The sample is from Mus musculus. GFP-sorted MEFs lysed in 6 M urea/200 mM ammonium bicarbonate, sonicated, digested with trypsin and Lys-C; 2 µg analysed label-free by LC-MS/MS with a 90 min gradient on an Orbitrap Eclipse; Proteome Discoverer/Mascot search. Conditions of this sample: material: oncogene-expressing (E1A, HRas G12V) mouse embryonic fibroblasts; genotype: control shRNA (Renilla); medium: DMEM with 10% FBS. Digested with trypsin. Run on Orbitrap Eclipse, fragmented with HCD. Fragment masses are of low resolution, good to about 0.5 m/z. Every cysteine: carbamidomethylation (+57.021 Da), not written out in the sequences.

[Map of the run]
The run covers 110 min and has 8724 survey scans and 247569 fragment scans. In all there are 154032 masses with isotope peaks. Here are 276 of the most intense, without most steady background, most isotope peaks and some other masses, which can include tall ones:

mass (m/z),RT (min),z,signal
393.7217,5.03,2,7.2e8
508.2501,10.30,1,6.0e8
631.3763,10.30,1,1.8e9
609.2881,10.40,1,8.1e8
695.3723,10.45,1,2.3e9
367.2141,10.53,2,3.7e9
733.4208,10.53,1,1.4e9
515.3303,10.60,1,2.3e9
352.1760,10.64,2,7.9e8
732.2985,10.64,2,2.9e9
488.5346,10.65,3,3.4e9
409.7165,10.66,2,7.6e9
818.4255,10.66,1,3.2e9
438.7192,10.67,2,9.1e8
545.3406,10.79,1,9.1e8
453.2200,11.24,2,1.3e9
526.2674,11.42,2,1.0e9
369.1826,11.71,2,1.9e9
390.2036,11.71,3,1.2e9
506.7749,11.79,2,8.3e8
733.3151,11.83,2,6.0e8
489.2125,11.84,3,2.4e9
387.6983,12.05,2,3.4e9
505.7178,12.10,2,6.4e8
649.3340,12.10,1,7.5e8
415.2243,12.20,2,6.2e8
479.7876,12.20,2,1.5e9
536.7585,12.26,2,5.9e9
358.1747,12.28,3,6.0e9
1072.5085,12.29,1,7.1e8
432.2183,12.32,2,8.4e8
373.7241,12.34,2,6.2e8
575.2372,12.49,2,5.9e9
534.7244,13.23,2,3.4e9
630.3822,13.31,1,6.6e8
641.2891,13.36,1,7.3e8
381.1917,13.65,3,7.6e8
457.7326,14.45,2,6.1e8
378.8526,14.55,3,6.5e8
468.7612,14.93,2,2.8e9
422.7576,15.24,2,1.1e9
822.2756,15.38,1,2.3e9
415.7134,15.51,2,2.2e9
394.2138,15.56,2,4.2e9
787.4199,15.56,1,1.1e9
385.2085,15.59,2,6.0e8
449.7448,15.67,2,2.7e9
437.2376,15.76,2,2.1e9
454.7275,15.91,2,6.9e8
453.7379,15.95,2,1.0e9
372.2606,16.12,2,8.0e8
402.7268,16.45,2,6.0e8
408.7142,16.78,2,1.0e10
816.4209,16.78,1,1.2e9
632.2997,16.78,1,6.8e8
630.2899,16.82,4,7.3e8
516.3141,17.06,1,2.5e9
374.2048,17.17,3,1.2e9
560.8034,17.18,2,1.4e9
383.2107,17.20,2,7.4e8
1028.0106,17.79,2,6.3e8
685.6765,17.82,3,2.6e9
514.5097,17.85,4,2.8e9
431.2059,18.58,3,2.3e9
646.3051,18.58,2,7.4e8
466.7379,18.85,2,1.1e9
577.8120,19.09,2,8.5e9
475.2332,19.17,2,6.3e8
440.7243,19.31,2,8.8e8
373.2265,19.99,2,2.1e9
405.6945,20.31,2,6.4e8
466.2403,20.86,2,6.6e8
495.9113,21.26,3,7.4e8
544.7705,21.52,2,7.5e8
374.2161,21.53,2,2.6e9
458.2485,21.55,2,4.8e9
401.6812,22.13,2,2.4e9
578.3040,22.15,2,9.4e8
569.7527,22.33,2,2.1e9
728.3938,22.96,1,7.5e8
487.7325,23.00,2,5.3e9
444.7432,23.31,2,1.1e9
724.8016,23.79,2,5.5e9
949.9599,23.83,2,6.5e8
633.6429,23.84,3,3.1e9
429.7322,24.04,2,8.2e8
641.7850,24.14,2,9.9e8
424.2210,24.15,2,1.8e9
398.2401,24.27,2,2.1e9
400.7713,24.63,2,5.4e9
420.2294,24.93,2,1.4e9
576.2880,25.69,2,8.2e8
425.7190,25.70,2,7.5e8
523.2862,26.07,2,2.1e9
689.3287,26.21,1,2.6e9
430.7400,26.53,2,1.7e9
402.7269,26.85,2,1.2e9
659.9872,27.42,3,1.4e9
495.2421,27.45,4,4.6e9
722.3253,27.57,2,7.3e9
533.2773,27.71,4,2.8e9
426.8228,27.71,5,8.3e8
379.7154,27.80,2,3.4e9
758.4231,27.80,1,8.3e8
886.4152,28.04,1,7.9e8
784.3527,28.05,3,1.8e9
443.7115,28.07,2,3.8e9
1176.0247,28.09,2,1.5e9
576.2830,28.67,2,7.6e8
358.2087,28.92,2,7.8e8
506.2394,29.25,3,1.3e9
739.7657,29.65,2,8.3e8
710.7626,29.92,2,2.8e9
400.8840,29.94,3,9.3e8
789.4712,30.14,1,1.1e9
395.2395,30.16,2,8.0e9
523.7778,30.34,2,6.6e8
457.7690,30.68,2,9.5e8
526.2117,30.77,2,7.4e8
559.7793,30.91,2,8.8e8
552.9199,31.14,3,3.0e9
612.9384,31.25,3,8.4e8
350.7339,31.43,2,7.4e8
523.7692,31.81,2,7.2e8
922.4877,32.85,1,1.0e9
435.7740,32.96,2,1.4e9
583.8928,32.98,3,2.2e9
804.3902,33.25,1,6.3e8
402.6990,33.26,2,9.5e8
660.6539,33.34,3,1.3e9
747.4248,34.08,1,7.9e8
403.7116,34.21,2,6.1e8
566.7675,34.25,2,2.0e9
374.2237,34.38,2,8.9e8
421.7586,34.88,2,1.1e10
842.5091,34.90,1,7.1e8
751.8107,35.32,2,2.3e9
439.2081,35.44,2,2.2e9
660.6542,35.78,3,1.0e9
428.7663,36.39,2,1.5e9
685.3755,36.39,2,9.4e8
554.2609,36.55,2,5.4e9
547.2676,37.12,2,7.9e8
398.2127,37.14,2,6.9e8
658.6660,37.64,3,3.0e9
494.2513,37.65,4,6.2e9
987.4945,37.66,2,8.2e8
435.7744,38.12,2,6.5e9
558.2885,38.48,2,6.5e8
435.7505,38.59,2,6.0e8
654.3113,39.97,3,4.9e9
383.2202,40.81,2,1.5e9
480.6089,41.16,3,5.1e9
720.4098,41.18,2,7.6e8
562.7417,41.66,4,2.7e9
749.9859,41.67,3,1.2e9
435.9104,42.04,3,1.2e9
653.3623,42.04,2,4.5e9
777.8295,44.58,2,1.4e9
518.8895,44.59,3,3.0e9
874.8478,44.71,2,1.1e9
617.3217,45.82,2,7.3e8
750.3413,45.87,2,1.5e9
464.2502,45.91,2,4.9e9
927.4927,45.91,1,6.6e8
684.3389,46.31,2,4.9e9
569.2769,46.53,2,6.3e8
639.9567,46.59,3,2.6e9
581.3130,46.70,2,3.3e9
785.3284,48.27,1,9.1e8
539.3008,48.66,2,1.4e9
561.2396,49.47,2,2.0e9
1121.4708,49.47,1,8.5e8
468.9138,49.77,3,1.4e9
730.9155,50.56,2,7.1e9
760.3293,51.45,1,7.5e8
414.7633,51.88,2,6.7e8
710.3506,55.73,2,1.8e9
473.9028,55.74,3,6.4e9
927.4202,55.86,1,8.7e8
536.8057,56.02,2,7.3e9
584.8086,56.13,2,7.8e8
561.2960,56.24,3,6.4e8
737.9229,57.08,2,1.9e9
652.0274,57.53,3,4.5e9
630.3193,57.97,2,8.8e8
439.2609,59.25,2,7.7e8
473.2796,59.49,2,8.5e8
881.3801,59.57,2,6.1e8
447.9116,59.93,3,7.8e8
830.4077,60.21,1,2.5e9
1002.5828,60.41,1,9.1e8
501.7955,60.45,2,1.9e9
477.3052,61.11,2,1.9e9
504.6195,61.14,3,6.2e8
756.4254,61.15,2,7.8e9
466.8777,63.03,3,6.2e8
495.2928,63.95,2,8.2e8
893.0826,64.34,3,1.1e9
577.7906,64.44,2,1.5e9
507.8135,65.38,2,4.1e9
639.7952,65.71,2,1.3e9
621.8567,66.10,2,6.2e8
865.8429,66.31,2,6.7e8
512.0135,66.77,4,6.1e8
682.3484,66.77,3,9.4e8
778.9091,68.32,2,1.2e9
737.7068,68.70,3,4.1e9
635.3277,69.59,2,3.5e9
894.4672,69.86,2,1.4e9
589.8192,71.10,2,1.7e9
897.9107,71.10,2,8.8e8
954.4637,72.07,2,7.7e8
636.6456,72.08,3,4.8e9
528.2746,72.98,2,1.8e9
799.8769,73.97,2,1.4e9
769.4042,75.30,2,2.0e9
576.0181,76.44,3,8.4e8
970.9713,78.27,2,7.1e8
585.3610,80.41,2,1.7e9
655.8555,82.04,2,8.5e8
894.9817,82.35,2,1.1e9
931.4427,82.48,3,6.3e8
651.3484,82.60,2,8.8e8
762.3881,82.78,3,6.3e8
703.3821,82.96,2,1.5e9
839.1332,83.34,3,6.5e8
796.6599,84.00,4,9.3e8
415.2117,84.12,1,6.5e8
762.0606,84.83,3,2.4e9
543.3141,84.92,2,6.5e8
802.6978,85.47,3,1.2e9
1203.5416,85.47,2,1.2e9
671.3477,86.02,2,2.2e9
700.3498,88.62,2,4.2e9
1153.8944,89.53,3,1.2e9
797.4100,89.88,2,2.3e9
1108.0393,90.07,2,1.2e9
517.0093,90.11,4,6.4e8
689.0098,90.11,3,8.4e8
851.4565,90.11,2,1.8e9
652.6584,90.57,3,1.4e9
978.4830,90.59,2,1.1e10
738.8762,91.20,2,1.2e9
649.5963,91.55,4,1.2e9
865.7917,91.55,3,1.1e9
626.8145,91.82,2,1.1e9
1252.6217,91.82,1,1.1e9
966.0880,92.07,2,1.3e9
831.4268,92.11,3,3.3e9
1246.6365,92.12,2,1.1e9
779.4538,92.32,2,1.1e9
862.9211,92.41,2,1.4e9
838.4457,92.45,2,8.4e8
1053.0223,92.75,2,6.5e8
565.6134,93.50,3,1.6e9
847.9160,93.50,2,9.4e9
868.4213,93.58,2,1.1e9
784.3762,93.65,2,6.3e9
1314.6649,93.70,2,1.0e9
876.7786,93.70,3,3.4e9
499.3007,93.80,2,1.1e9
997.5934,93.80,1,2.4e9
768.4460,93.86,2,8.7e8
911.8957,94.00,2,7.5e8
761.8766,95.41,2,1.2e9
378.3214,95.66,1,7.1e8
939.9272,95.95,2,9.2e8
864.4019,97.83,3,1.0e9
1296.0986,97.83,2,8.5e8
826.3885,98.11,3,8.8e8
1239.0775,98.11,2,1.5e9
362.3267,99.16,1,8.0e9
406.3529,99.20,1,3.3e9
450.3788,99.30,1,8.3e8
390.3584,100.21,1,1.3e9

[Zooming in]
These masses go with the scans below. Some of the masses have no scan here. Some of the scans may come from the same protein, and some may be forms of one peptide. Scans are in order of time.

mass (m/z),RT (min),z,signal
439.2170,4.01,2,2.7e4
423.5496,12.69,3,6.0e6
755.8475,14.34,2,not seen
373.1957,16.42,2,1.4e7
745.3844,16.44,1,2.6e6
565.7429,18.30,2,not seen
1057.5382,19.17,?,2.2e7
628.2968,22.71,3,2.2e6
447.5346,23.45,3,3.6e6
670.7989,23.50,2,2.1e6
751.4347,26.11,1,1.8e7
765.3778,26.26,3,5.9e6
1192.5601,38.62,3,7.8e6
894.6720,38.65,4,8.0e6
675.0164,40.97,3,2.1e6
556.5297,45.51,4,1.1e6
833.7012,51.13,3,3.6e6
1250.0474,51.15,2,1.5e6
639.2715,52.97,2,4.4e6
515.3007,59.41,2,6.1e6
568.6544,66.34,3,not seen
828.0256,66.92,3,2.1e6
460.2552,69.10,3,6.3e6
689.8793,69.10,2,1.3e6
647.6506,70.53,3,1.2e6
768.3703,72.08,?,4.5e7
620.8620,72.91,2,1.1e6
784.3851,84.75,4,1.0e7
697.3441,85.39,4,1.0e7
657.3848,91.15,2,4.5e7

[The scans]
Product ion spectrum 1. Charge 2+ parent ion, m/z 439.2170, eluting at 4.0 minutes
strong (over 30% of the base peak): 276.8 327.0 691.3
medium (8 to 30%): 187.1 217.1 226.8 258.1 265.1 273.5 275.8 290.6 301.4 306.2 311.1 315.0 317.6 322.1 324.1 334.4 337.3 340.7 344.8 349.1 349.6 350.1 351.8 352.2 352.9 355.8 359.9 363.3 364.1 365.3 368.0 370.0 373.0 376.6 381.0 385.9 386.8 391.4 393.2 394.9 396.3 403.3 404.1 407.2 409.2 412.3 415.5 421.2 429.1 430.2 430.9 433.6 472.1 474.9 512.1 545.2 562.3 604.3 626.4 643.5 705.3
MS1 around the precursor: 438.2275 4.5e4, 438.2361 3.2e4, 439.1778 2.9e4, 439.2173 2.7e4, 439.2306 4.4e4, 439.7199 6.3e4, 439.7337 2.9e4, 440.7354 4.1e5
Assignment: SVSEAQEK (prob. 0.75); something unlisted (prob. 0.25)
Protein: TBC1 domain family member 15 (Tbc1d15, Q9CXF4), if the peptide is right
Peak assignments: 187.1 b2 | 604.3 y5 | 691.3 y6

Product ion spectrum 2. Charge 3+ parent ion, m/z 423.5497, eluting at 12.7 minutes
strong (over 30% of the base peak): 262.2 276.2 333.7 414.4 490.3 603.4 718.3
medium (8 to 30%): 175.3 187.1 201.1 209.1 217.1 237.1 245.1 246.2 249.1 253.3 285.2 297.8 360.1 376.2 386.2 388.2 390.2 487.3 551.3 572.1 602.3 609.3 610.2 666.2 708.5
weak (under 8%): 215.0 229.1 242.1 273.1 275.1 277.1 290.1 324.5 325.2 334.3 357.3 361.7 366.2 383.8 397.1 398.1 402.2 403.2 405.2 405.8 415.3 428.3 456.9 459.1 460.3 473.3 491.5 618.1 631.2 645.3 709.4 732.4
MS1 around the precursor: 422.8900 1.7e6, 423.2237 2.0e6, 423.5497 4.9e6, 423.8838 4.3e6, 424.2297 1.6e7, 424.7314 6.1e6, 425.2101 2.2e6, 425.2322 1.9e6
Assignment: RQEHDISLDR (prob. 0.99)
Protein: Symplekin (Sympk, Q80X82)
Peak assignments: 175.3 y1 | 276.2 b4^2 | 285.2 b2 | 290.1 y2 | 333.7 b5^2 | 386.2 a3 or y3-NH3 | 390.2 b6^2 | 403.2 y3 | 414.4 b3 | 415.3 b3+i | 428.3 y7^2 | 490.3 y4 | 551.3 b4 | 603.4 y5 | 666.2 b5 | 718.3 y6

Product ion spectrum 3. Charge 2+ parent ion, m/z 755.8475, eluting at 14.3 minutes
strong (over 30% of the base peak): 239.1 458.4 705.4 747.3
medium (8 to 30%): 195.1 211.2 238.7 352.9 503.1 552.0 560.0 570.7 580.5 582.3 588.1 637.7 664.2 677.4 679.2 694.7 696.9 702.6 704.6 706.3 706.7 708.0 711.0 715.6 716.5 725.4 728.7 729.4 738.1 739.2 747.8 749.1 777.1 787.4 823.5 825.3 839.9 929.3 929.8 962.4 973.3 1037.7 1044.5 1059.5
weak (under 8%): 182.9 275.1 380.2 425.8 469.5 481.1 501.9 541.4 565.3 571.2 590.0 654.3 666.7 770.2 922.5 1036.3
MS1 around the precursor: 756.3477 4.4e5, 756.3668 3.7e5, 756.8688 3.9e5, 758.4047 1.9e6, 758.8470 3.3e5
Assignment: THNNDEQTLPGER (prob. 0.99)
Protein: Condensin-2 complex subunit D3 (Ncapd3, Q6ZQK0)
Peak assignments: 211.2 a2 | 239.1 b2 | 352.9 b3 | 458.4 y4 | 565.3 b5-NH3 | 582.3 b5 | 654.3 y6-H2O | 705.4 y12^2 | 747.3 parent-H2O^2 | 922.5 b8-H2O | 929.3 y8 | 1036.3 b9-NH3 | 1044.5 y9

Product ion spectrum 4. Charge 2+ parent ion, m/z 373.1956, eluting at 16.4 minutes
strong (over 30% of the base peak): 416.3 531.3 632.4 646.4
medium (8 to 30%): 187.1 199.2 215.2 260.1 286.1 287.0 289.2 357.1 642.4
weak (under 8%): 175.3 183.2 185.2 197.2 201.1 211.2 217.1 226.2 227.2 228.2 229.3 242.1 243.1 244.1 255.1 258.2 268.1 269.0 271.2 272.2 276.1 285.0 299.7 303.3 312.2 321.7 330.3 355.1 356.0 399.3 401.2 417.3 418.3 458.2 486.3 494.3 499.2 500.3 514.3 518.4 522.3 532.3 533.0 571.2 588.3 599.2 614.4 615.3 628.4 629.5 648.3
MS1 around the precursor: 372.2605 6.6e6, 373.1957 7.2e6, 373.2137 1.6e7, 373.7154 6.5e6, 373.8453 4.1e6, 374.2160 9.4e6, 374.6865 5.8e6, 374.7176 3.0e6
Assignment: ITDSGPR (prob. 0.99)
Protein: Envelope glycoprotein (env, Q60589)
Peak assignments: 175.3 y1 | 187.1 a2 | 197.2 b2-H2O | 215.2 b2 | 272.2 y2 | 416.3 y4 | 514.3 y5-NH3 | 531.3 y5 | 532.3 y5+i | 614.4 y6-H2O | 615.3 y6-NH3 | 632.4 y6

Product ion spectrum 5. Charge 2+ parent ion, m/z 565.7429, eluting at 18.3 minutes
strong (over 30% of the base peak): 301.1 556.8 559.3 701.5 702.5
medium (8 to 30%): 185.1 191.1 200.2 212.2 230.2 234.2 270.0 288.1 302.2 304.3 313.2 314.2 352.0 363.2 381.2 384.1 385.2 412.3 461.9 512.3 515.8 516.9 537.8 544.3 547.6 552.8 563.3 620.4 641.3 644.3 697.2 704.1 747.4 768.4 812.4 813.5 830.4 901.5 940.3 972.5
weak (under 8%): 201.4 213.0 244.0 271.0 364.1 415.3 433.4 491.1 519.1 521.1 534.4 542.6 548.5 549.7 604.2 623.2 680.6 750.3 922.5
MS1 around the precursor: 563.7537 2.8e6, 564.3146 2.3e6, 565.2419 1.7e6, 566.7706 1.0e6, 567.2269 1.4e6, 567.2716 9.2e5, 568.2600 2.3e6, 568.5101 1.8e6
Assignment: QTAQDPCVPD (prob. 0.95)
Protein: RNA cytosine C(5)-methyltransferase NSUN2 (Nsun2, Q1HFZ0)
Peak assignments: 212.2 b2-H2O | 230.2 b2 | 301.1 b3 | 412.3 b4-NH3 | 544.3 b5 | 556.8 parent-H2O^2 | 623.2 b6-H2O | 641.3 b6 | 702.5 y6 | 812.4 y7-H2O | 830.4 y7 | 901.5 y8

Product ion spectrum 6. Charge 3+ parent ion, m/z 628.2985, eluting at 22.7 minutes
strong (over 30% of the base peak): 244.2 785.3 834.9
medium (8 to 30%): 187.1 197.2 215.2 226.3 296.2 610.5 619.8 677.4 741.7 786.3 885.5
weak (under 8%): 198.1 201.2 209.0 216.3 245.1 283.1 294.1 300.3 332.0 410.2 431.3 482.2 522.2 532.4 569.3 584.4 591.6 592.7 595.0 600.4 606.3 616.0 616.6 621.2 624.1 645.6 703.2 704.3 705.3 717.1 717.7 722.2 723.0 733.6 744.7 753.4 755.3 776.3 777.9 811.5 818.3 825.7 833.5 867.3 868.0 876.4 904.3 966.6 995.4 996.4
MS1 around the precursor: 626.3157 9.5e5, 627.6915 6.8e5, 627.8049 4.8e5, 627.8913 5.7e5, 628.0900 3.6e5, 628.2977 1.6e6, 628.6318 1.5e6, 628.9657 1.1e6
Assignment: LTVSEDGSQVNHQEDPK (prob. 0.99)
Protein: Probable RNA polymerase II nuclear localization protein SLC7A6OS (Slc7a6os, Q7TPE5)
Peak assignments: 187.1 a2 | 197.2 b2-H2O | 215.2 b2 | 226.3 y2-H2O | 244.2 y2 | 296.2 b3-H2O | 619.8 y11^2 | 677.4 y12^2 | 741.7 y13^2 | 753.4 y6 | 785.3 y14^2 | 834.9 y15^2 | 885.5 y16^2 | 966.6 y8

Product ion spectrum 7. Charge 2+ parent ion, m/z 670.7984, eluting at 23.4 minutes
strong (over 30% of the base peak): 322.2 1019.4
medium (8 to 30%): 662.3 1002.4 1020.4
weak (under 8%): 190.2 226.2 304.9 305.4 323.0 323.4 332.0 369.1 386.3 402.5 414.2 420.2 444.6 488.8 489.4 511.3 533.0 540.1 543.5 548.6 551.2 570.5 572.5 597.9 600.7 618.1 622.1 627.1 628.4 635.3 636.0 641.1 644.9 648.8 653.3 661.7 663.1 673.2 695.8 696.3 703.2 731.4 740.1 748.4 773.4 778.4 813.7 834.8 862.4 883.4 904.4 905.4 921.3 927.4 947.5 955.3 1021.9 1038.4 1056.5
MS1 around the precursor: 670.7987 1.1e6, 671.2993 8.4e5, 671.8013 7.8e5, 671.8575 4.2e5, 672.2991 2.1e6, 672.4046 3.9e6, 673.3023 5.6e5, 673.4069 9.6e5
Assignment: RQEEETMDFR (prob. 0.99)
Protein: RAC-alpha serine/threonine-protein kinase (Akt1, P31750)
Peak assignments: 322.2 y2 | 551.2 y4-NH3 | 773.4 b6 | 904.4 b7 | 905.4 b7+i | 1002.4 b8-NH3 | 1019.4 b8 | 1020.4 b8+i

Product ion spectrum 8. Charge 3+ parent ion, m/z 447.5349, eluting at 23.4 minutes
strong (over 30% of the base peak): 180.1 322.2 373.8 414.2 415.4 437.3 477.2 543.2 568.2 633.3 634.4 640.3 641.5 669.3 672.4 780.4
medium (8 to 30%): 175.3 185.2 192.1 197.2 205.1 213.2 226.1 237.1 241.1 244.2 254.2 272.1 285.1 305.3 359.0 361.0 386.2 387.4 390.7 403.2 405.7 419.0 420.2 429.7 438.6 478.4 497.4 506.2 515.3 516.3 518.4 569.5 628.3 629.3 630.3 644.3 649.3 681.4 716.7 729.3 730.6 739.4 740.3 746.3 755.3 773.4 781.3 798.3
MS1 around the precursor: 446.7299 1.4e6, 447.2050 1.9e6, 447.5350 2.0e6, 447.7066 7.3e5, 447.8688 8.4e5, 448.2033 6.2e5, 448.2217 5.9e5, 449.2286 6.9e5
Assignment: RQEEETMDFR (prob. 0.99)
Protein: RAC-alpha serine/threonine-protein kinase (Akt1, P31750)
Peak assignments: 272.1 b4^2 | 285.1 b2 | 322.2 y2 | 386.2 a3 | 414.2 b3 | 420.2 y3-NH3 | 437.3 y3 | 515.3 a4 | 543.2 b4 | 568.2 y4 | 669.3 y5 | 672.4 b5 | 755.3 b6-H2O | 773.4 b6 | 798.3 y6

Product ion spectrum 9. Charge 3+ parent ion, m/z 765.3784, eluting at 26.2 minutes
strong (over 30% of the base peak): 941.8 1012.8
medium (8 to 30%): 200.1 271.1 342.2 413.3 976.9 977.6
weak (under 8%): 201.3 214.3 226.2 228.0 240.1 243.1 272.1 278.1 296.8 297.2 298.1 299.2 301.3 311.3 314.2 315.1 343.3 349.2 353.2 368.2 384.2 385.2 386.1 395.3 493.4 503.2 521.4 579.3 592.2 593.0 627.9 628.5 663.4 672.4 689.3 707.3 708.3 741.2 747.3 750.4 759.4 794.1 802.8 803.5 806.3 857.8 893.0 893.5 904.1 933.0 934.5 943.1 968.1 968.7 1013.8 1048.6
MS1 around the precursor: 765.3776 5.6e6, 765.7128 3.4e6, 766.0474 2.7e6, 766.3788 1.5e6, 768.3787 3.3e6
Assignment: AAGAAAPASQHPATGTGAVQTEAMK (prob. 0.99)
Protein: Caprin-1 (Caprin1, Q60865)
Peak assignments: 200.1 b3 | 243.1 a4 | 271.1 b4 | 314.2 a5 | 342.2 b5 | 349.2 y3 | 395.3 b6-H2O | 413.3 b6 | 579.3 y5 | 707.3 y6 | 708.3 y6+i | 806.3 y7 | 934.5 y9 | 941.8 y19^2 | 968.1 y20-H2O^2 | 976.9 y20^2 | 1012.8 y21^2

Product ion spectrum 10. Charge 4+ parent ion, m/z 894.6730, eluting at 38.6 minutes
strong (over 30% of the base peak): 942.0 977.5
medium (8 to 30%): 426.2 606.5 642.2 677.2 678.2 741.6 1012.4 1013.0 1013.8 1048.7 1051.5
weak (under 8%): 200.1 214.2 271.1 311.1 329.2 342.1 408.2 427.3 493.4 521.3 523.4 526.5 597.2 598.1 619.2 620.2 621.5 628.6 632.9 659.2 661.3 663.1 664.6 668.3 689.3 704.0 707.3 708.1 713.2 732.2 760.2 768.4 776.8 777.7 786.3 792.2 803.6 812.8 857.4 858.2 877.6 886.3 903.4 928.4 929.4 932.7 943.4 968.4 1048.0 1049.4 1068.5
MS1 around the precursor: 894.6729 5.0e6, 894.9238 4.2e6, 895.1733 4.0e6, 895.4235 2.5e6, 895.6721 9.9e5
Assignment: SSGPPPPSGSSGSEAAAGAAAPASQHPATGTGAVQTEAMK (prob. 0.90)
Protein: Caprin-1 (Caprin1, Q60865)
Peak assignments: 329.2 b4 | 408.2 b5-H2O | 426.2 b5 | 427.3 b5+i | 606.5 b14^2 | 620.2 b7 | 677.2 b16^2 | 741.6 y24^3 or b18^2 | 877.6 y8 | 1012.4 y21^2 | 1048.0 y22^2

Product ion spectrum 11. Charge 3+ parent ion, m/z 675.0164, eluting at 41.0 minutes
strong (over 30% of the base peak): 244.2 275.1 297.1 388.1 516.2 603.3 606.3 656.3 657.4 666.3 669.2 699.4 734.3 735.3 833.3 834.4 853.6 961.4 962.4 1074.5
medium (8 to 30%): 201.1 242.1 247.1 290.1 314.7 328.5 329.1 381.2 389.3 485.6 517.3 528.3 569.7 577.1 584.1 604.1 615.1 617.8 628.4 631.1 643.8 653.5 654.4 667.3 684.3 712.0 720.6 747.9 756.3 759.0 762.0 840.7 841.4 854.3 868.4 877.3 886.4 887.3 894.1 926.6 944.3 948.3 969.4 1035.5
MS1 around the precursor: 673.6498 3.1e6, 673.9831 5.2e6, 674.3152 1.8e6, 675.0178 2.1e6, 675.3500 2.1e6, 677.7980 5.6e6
Assignment: RSHFQPDTQNLDAVAVPK (prob. 0.99)
Protein: Ribosomal RNA processing protein 1 homolog B (Rrp1b, Q91YK2)
Peak assignments: 244.2 y2 or b2 | 381.2 b3 | 528.3 b4 | 606.3 b10^2 | 656.3 b5 | 669.2 parent-H2O^3 | 684.3 y13^2 | 699.4 y7 | 720.6 b12^2 | 756.3 b13^2 | 841.4 b15^2 | 868.4 b7 | 926.6 y9 | 969.4 b8

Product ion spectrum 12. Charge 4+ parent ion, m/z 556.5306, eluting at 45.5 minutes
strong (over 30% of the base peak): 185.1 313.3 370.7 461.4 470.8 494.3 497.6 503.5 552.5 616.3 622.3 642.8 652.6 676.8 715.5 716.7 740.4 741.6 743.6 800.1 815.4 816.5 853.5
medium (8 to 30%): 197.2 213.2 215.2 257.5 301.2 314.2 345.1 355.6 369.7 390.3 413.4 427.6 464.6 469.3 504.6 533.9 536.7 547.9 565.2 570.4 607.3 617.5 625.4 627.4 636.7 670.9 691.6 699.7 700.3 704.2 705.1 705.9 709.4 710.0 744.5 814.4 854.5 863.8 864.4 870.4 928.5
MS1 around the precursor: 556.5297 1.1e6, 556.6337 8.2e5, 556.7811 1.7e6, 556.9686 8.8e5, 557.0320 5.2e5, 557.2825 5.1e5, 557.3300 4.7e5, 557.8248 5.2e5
Assignment: PVYHQLSDCGDHVVIINTR (prob. 0.99)
Protein: Large ribosomal subunit protein uL13m (Mrpl13, Q9D1P0)
Peak assignments: 197.2 b2 | 313.3 b5^2 | 390.3 y3 | 413.4 b7^2 | 470.8 b8^2 or b12^3 | 503.5 y4 | 504.6 y4+i | 533.9 y9^2 or y14^3 | 552.5 parent-H2O^4 | 607.3 b5-H2O | 616.3 y5 | 617.5 y5+i | 622.3 y16^3 | 625.4 b5 | 636.7 b11^2 | 642.8 y11^2 | 676.8 y17^3 | 700.3 y12^2 | 715.5 y6 | 743.6 y13^2 | 800.1 y14^2 | 814.4 y7 | 864.4 y15^2

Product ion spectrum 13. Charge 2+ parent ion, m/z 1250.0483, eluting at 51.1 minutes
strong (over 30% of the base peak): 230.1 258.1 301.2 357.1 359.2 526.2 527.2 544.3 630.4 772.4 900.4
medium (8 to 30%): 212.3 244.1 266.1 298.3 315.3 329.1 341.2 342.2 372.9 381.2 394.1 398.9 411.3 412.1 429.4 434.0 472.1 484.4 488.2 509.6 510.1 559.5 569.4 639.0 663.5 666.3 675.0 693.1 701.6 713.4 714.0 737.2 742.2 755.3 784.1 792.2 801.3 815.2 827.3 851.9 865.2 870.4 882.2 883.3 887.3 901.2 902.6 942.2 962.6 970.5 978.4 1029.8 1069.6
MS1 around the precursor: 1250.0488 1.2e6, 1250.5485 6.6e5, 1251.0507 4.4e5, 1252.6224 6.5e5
Against scan 5, the neutral mass is about 1368.61 Da heavier. The peaks in common include scan 5's b2, b3 and b5.
Assignment: QTAQDPCVPDSVPGCDAAAAEPSR (prob. 0.99)
Protein: RNA cytosine C(5)-methyltransferase NSUN2 (Nsun2, Q1HFZ0)
Peak assignments: 230.1 b2 | 301.2 b3 | 342.2 y3-NH3 | 359.2 y3 | 411.3 b4-H2O | 429.4 b4 | 488.2 y4 | 544.3 b5 | 559.5 y5 | 630.4 y6 | 772.4 y8 | 801.3 b7 | 870.4 y9-NH3 | 887.3 y9 | 900.4 b8

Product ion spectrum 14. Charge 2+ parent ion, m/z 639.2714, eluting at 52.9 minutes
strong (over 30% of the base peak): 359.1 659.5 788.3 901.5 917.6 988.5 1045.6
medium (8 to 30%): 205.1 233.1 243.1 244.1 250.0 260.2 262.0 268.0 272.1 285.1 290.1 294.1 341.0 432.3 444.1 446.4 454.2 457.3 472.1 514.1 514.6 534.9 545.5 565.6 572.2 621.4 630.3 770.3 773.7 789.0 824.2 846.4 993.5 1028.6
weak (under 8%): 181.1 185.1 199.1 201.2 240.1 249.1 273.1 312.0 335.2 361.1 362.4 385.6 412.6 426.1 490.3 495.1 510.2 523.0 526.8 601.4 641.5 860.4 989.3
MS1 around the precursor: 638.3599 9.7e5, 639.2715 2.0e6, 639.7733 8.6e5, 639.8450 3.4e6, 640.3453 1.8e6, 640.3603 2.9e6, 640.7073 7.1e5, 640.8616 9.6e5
Assignment: ECSLESDYFK (prob. 0.99)
Protein: Ubiquitin conjugation factor E4 B (Ube4b, Q9ES00)
Peak assignments: 262.0 a2 | 272.1 b2-H2O | 290.1 b2 | 294.1 y2 | 359.1 b3-H2O | 457.3 y3 | 472.1 b4-H2O | 490.3 b4 | 572.2 y4 | 601.4 b5-H2O | 630.3 parent-H2O^2 | 659.5 y5 | 770.3 y6-H2O | 788.3 y6 | 901.5 y7 | 988.5 y8

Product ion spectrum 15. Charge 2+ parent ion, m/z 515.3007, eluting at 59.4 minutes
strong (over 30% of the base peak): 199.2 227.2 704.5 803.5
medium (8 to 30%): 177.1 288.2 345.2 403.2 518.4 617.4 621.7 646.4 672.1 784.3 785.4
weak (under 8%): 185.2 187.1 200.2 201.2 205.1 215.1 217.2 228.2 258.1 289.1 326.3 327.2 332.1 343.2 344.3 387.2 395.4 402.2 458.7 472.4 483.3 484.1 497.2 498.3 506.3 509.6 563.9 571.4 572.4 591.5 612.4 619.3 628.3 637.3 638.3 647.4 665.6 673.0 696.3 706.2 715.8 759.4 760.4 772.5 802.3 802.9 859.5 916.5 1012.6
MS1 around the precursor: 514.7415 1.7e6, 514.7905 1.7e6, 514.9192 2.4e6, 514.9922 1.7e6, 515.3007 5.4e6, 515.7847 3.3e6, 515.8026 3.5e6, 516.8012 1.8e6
Assignment: LIVSVN[Deamidated]DLR (prob. 0.98)
Protein: DNA replication licensing factor MCM3 (Mcm3, P25206)
Peak assignments: 199.2 a2 | 227.2 b2 | 288.2 y2 | 326.3 b3 | 395.4 b4-H2O | 403.2 y3 | 518.4 y4 | 617.4 y5 | 704.5 y6 | 785.4 y7-H2O | 803.5 y7 | 916.5 y8

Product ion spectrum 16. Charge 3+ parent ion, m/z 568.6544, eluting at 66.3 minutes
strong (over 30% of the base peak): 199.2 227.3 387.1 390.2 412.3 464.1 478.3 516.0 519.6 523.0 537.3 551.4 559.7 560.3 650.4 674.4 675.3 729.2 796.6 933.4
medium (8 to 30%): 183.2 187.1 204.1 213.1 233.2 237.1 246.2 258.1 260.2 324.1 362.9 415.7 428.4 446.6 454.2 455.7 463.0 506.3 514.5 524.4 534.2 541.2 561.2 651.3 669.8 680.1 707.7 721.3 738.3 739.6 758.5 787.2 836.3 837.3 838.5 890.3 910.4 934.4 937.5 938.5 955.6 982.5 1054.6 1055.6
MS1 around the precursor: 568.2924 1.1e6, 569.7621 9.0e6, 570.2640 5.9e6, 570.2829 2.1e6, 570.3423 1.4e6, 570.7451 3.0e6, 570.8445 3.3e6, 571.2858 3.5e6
Assignment: LLVHPNPPSVLFGADK (prob. 0.99)
Protein: Symplekin (Sympk, Q80X82)
Peak assignments: 199.2 a2 | 227.3 b2 | 390.2 y4 | 478.3 b9^2 | 516.0 y10^2 | 537.3 y5 | 560.3 b5 | 561.2 b5+i | 650.4 y6 | 674.4 b6 | 739.6 y14^2 | 836.3 y8 | 933.4 y9 | 934.4 y9+i | 937.5 b9-H2O | 955.6 b9 | 1054.6 b10

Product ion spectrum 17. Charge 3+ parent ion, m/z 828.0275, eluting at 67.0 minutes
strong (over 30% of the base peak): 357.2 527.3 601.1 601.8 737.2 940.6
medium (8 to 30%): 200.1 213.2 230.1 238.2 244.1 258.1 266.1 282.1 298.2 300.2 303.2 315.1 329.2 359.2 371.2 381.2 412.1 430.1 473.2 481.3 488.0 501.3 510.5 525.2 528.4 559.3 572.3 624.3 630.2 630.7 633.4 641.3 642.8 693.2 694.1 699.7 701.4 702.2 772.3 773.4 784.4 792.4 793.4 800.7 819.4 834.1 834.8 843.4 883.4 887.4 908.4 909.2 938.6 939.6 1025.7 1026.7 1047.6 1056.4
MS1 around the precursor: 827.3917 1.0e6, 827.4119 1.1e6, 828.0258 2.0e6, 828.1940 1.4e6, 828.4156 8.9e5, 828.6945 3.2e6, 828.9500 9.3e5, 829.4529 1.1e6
Relative to scan 13, the neutral mass is about 17.02 Da lighter. The peaks in common include scan 13's y3, y5, y6, y8 and y9. Moved by the same mass: that scan's b2 to 213.2, b4 to 412.1, b5 to 527.3, b7 to 784.4, b8 to 883.4.
Assignment: [Gln->pyro-Glu]-QTAQDPCVPDSVPGCDAAAAEPSR (prob. 0.99)
Protein: RNA cytosine C(5)-methyltransferase NSUN2 (Nsun2, Q1HFZ0)
Peak assignments: 213.2 b2 | 244.1 y2-H2O | 266.1 b3-H2O | 359.2 y3 | 412.1 b4 | 527.3 b5 | 528.4 b5+i | 559.3 y5 | 601.1 y12^2 | 624.3 b6 | 630.2 y6 | 641.3 b12^2 | 701.4 y7 | 702.2 y7+i | 772.3 y8 | 784.4 b7 | 800.7 y16^2 | 883.4 b8 | 887.4 y9 | 1047.6 y10

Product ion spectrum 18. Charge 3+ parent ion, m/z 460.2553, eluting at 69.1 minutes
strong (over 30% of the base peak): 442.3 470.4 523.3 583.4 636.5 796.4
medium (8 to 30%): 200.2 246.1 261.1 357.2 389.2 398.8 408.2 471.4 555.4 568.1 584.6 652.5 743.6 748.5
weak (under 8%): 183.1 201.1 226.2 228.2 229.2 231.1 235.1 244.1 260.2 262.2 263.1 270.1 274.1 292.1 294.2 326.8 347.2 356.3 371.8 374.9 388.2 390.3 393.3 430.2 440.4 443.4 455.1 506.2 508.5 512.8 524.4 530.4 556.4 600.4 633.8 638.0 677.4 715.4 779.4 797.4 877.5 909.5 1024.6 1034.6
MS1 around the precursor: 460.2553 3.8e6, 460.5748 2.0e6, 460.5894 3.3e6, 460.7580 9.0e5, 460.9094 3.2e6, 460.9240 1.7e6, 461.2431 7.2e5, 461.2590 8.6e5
Assignment: RLSLLCIDFNK (prob. 0.99)
Protein: Thimet oligopeptidase (Thop1, Q8C1A5)
Peak assignments: 244.1 y2-NH3 | 261.1 y2 | 357.2 b3 | 398.8 y6^2 | 408.2 y3 | 442.3 a4 | 470.4 b4 | 471.4 b4+i | 506.2 y4-NH3 | 523.3 y4 | 524.4 y4+i | 555.4 y9^2 | 583.4 b5 | 584.6 b5+i | 636.5 y5 | 743.6 b6 | 779.4 y6-NH3 | 796.4 y6 | 797.4 y6+i | 909.5 y7

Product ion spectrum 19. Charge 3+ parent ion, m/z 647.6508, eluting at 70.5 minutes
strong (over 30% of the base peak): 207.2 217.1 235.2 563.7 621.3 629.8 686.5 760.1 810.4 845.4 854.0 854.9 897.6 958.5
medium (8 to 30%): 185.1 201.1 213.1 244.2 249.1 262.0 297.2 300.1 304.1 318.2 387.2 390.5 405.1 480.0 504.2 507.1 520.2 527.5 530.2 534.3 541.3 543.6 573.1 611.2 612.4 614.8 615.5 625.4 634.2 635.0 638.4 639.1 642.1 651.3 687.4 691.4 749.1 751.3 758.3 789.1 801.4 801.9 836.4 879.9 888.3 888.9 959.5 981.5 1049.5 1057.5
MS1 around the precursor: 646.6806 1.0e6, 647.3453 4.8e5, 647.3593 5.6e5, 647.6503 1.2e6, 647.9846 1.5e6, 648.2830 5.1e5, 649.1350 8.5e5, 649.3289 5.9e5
Assignment: FSSTFINSVISHTDTER (prob. 0.99)
Protein: Condensin-2 complex subunit D3 (Ncapd3, Q6ZQK0)
Peak assignments: 207.2 a2 | 217.1 b2-H2O | 235.2 b2 | 304.1 y2 or b3-H2O | 387.2 y3-H2O | 405.1 y3 or b4-H2O | 480.0 y8^2 | 520.2 y4 | 573.1 y10^2 | 621.3 y5 | 629.8 y11^2 | 686.5 y12^2 | 758.3 y6 | 760.1 y13^2 | 810.4 y14^2 | 845.4 y7 | 854.0 y15^2 | 897.6 y16^2 | 958.5 y8 | 959.5 y8+i | 1057.5 y9

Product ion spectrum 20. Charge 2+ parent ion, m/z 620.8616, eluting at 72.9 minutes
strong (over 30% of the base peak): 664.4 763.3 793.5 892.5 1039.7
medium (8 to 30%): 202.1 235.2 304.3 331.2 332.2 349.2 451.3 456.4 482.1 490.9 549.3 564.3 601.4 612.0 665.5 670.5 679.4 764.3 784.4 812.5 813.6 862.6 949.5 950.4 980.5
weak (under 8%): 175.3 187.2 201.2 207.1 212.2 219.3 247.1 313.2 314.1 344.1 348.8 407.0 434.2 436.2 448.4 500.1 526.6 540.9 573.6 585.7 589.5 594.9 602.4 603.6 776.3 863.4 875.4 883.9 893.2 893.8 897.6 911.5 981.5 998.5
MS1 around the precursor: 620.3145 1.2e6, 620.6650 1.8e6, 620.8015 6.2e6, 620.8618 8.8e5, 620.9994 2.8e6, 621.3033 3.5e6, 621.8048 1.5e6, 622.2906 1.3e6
Assignment: LDDINPTVLIK (prob. 0.75); something unlisted (prob. 0.25)
Protein: Prostaglandin G/H synthase 2 (Ptgs2, Q05769), if the peptide is right
Peak assignments: 201.2 a2 | 344.1 b3 | 564.3 y10^2 | 573.6 y5 | 612.0 parent-H2O^2 | 670.5 y6 | 784.4 y7 | 897.6 y8

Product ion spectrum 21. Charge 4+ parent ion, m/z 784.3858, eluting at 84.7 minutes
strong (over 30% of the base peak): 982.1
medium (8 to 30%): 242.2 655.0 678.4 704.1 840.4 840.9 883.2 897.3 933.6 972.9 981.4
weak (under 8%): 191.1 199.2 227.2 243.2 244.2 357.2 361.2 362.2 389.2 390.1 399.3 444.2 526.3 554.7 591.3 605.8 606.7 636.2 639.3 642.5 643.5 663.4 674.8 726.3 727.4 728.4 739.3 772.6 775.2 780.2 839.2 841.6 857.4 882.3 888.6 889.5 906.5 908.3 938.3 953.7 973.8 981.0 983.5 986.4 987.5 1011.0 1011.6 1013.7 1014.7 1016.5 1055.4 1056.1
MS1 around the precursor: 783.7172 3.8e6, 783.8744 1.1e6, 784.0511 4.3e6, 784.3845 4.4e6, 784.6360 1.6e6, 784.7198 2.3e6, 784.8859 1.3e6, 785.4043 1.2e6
Assignment: HCDILSMEQDLLILQDHCRDPAISVR (prob. 0.99)
Protein: Condensin-2 complex subunit D3 (Ncapd3, Q6ZQK0)
Peak assignments: 361.2 y3 | 526.3 b4 | 639.3 b5 | 642.5 y6 | 643.5 y6+i | 726.3 b6 | 840.4 y14^2 | 857.4 b7 | 897.3 y15^2 | 986.4 b8

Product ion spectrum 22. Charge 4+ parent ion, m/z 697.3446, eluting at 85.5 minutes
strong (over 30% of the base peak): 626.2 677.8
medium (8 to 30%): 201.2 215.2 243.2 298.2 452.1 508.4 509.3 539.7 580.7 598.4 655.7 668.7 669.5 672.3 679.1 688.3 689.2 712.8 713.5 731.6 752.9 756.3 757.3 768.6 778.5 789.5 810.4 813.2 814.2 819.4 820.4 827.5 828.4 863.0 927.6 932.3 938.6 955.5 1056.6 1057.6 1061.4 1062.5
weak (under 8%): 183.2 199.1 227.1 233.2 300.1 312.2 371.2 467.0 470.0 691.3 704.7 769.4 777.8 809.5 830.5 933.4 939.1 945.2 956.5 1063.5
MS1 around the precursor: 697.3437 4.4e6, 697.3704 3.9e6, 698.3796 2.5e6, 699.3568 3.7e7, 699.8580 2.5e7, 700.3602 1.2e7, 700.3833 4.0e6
Assignment: [Gln->pyro-Glu]-QMLTESM[Oxidation]LEPVPELKEQIQAWMR (prob. 0.50); [Gln->pyro-Glu]-QM[Oxidation]LTESMLEPVPELKEQIQAWMR (prob. 0.40)
The doubt is over which residue is modified.
Protein: Ubiquitin conjugation factor E4 B (Ube4b, Q9ES00)
Peak assignments, assuming the first: 215.2 a2 | 243.2 b2 | 467.0 y7^2 | 677.8 b12^2 | 691.3 y5 | 863.0 y14^2 | 927.6 y15^2 | 1057.6 y17^2 | 1061.4 y8 | 1062.5 b9 | 1063.5 b9+i

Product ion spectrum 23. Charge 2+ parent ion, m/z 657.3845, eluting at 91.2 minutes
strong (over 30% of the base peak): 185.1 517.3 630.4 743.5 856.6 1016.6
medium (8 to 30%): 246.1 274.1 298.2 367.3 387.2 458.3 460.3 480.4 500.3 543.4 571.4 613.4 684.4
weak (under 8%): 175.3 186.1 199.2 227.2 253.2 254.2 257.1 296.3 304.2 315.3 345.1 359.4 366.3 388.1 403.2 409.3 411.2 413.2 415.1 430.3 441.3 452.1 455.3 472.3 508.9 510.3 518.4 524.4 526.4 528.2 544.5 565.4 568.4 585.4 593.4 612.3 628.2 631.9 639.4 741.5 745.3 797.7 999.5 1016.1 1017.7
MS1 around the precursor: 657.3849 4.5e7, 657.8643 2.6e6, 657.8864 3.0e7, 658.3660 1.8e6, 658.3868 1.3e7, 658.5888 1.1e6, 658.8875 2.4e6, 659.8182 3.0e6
Assignment: AILCLLLGGVER (prob. 0.99)
Protein: DNA replication licensing factor MCM3 (Mcm3, P25206)
Peak assignments: 175.3 y1 | 185.1 b2 | 298.2 b3 | 304.2 y2 | 403.2 y3 | 430.3 a4 | 458.3 b4 | 460.3 y4 | 500.3 y5-NH3 | 508.9 y9^2 | 517.3 y5 | 518.4 y5+i | 543.4 a5 | 565.4 y10^2 | 571.4 b5 | 612.3 y6-H2O | 630.4 y6 | 684.4 b6 | 743.5 y7 | 797.7 b7 | 856.6 y8 | 1016.6 y9 | 1017.7 y9+i

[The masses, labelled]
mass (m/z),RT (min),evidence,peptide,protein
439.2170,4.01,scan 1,SVSEAQEK (uncertain),"Tbc1d15, if the peptide is right"
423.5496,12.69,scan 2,RQEHDISLDR,Sympk
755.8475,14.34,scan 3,THNNDEQTLPGER,Ncapd3
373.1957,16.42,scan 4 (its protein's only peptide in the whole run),ITDSGPR,env (rests on one peptide)
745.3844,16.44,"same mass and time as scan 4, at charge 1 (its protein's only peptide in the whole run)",ITDSGPR,env (rests on one peptide)
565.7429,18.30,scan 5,QTAQDPCVPD,Nsun2
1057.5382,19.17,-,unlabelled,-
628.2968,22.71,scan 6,LTVSEDGSQVNHQEDPK,Slc7a6os
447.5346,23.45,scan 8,RQEEETMDFR,Akt1
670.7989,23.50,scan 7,RQEEETMDFR,Akt1
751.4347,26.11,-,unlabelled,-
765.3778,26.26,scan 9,AAGAAAPASQHPATGTGAVQTEAMK,Caprin1
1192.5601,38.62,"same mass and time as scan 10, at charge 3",SSGPPPPSGSSGSEAAAGAAAPASQHPATGTGAVQTEAMK,Caprin1
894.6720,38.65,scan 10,SSGPPPPSGSSGSEAAAGAAAPASQHPATGTGAVQTEAMK,Caprin1
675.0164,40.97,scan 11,RSHFQPDTQNLDAVAVPK,Rrp1b
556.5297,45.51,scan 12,PVYHQLSDCGDHVVIINTR,Mrpl13
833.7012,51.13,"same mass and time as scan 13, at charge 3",QTAQDPCVPDSVPGCDAAAAEPSR,Nsun2
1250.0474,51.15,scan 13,QTAQDPCVPDSVPGCDAAAAEPSR,Nsun2
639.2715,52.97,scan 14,ECSLESDYFK,Ube4b
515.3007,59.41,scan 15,LIVSVN[Deamidated]DLR,Mcm3
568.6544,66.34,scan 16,LLVHPNPPSVLFGADK,Sympk
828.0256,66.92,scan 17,[Gln->pyro-Glu]-QTAQDPCVPDSVPGCDAAAAEPSR,Nsun2
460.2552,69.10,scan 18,RLSLLCIDFNK,Thop1
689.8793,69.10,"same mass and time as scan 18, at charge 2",RLSLLCIDFNK,Thop1
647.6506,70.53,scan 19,FSSTFINSVISHTDTER,Ncapd3
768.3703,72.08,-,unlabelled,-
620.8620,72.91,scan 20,LDDINPTVLIK (uncertain),"Ptgs2, if the peptide is right"
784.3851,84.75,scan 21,HCDILSMEQDLLILQDHCRDPAISVR,Ncapd3
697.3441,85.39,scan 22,[Gln->pyro-Glu]-QMLTESM[Oxidation]LEPVPELKEQIQAWMR (site uncertain),Ube4b
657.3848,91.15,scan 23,AILCLLLGGVER,Mcm3

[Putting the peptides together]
- Scans 2 and 16: 2 peptides of Symplekin (Sympk, Q80X82). These scans cover residues 206-215 and 759-774 of its 1288 residues.
- Scans 3, 19 and 21: 3 peptides of Condensin-2 complex subunit D3 (Ncapd3, Q6ZQK0). These scans cover residues 523-535, 566-591 and 693-709 of its 1506 residues.
- Scans 5, 13 and 17: 2 peptides of RNA cytosine C(5)-methyltransferase NSUN2 (Nsun2, Q1HFZ0). These scans cover residues 734-757 of its 757 residues.
- Scans 9 and 10: 2 peptides of Caprin-1 (Caprin1, Q60865). These scans cover residues 14-53 of its 707 residues.
- Scans 14 and 22: 2 peptides of Ubiquitin conjugation factor E4 B (Ube4b, Q9ES00). These scans cover residues 404-413 and 1144-1166 of its 1173 residues.
- Scans 15 and 23: 2 peptides of DNA replication licensing factor MCM3 (Mcm3, P25206). These scans cover residues 47-55 and 316-327 of its 812 residues.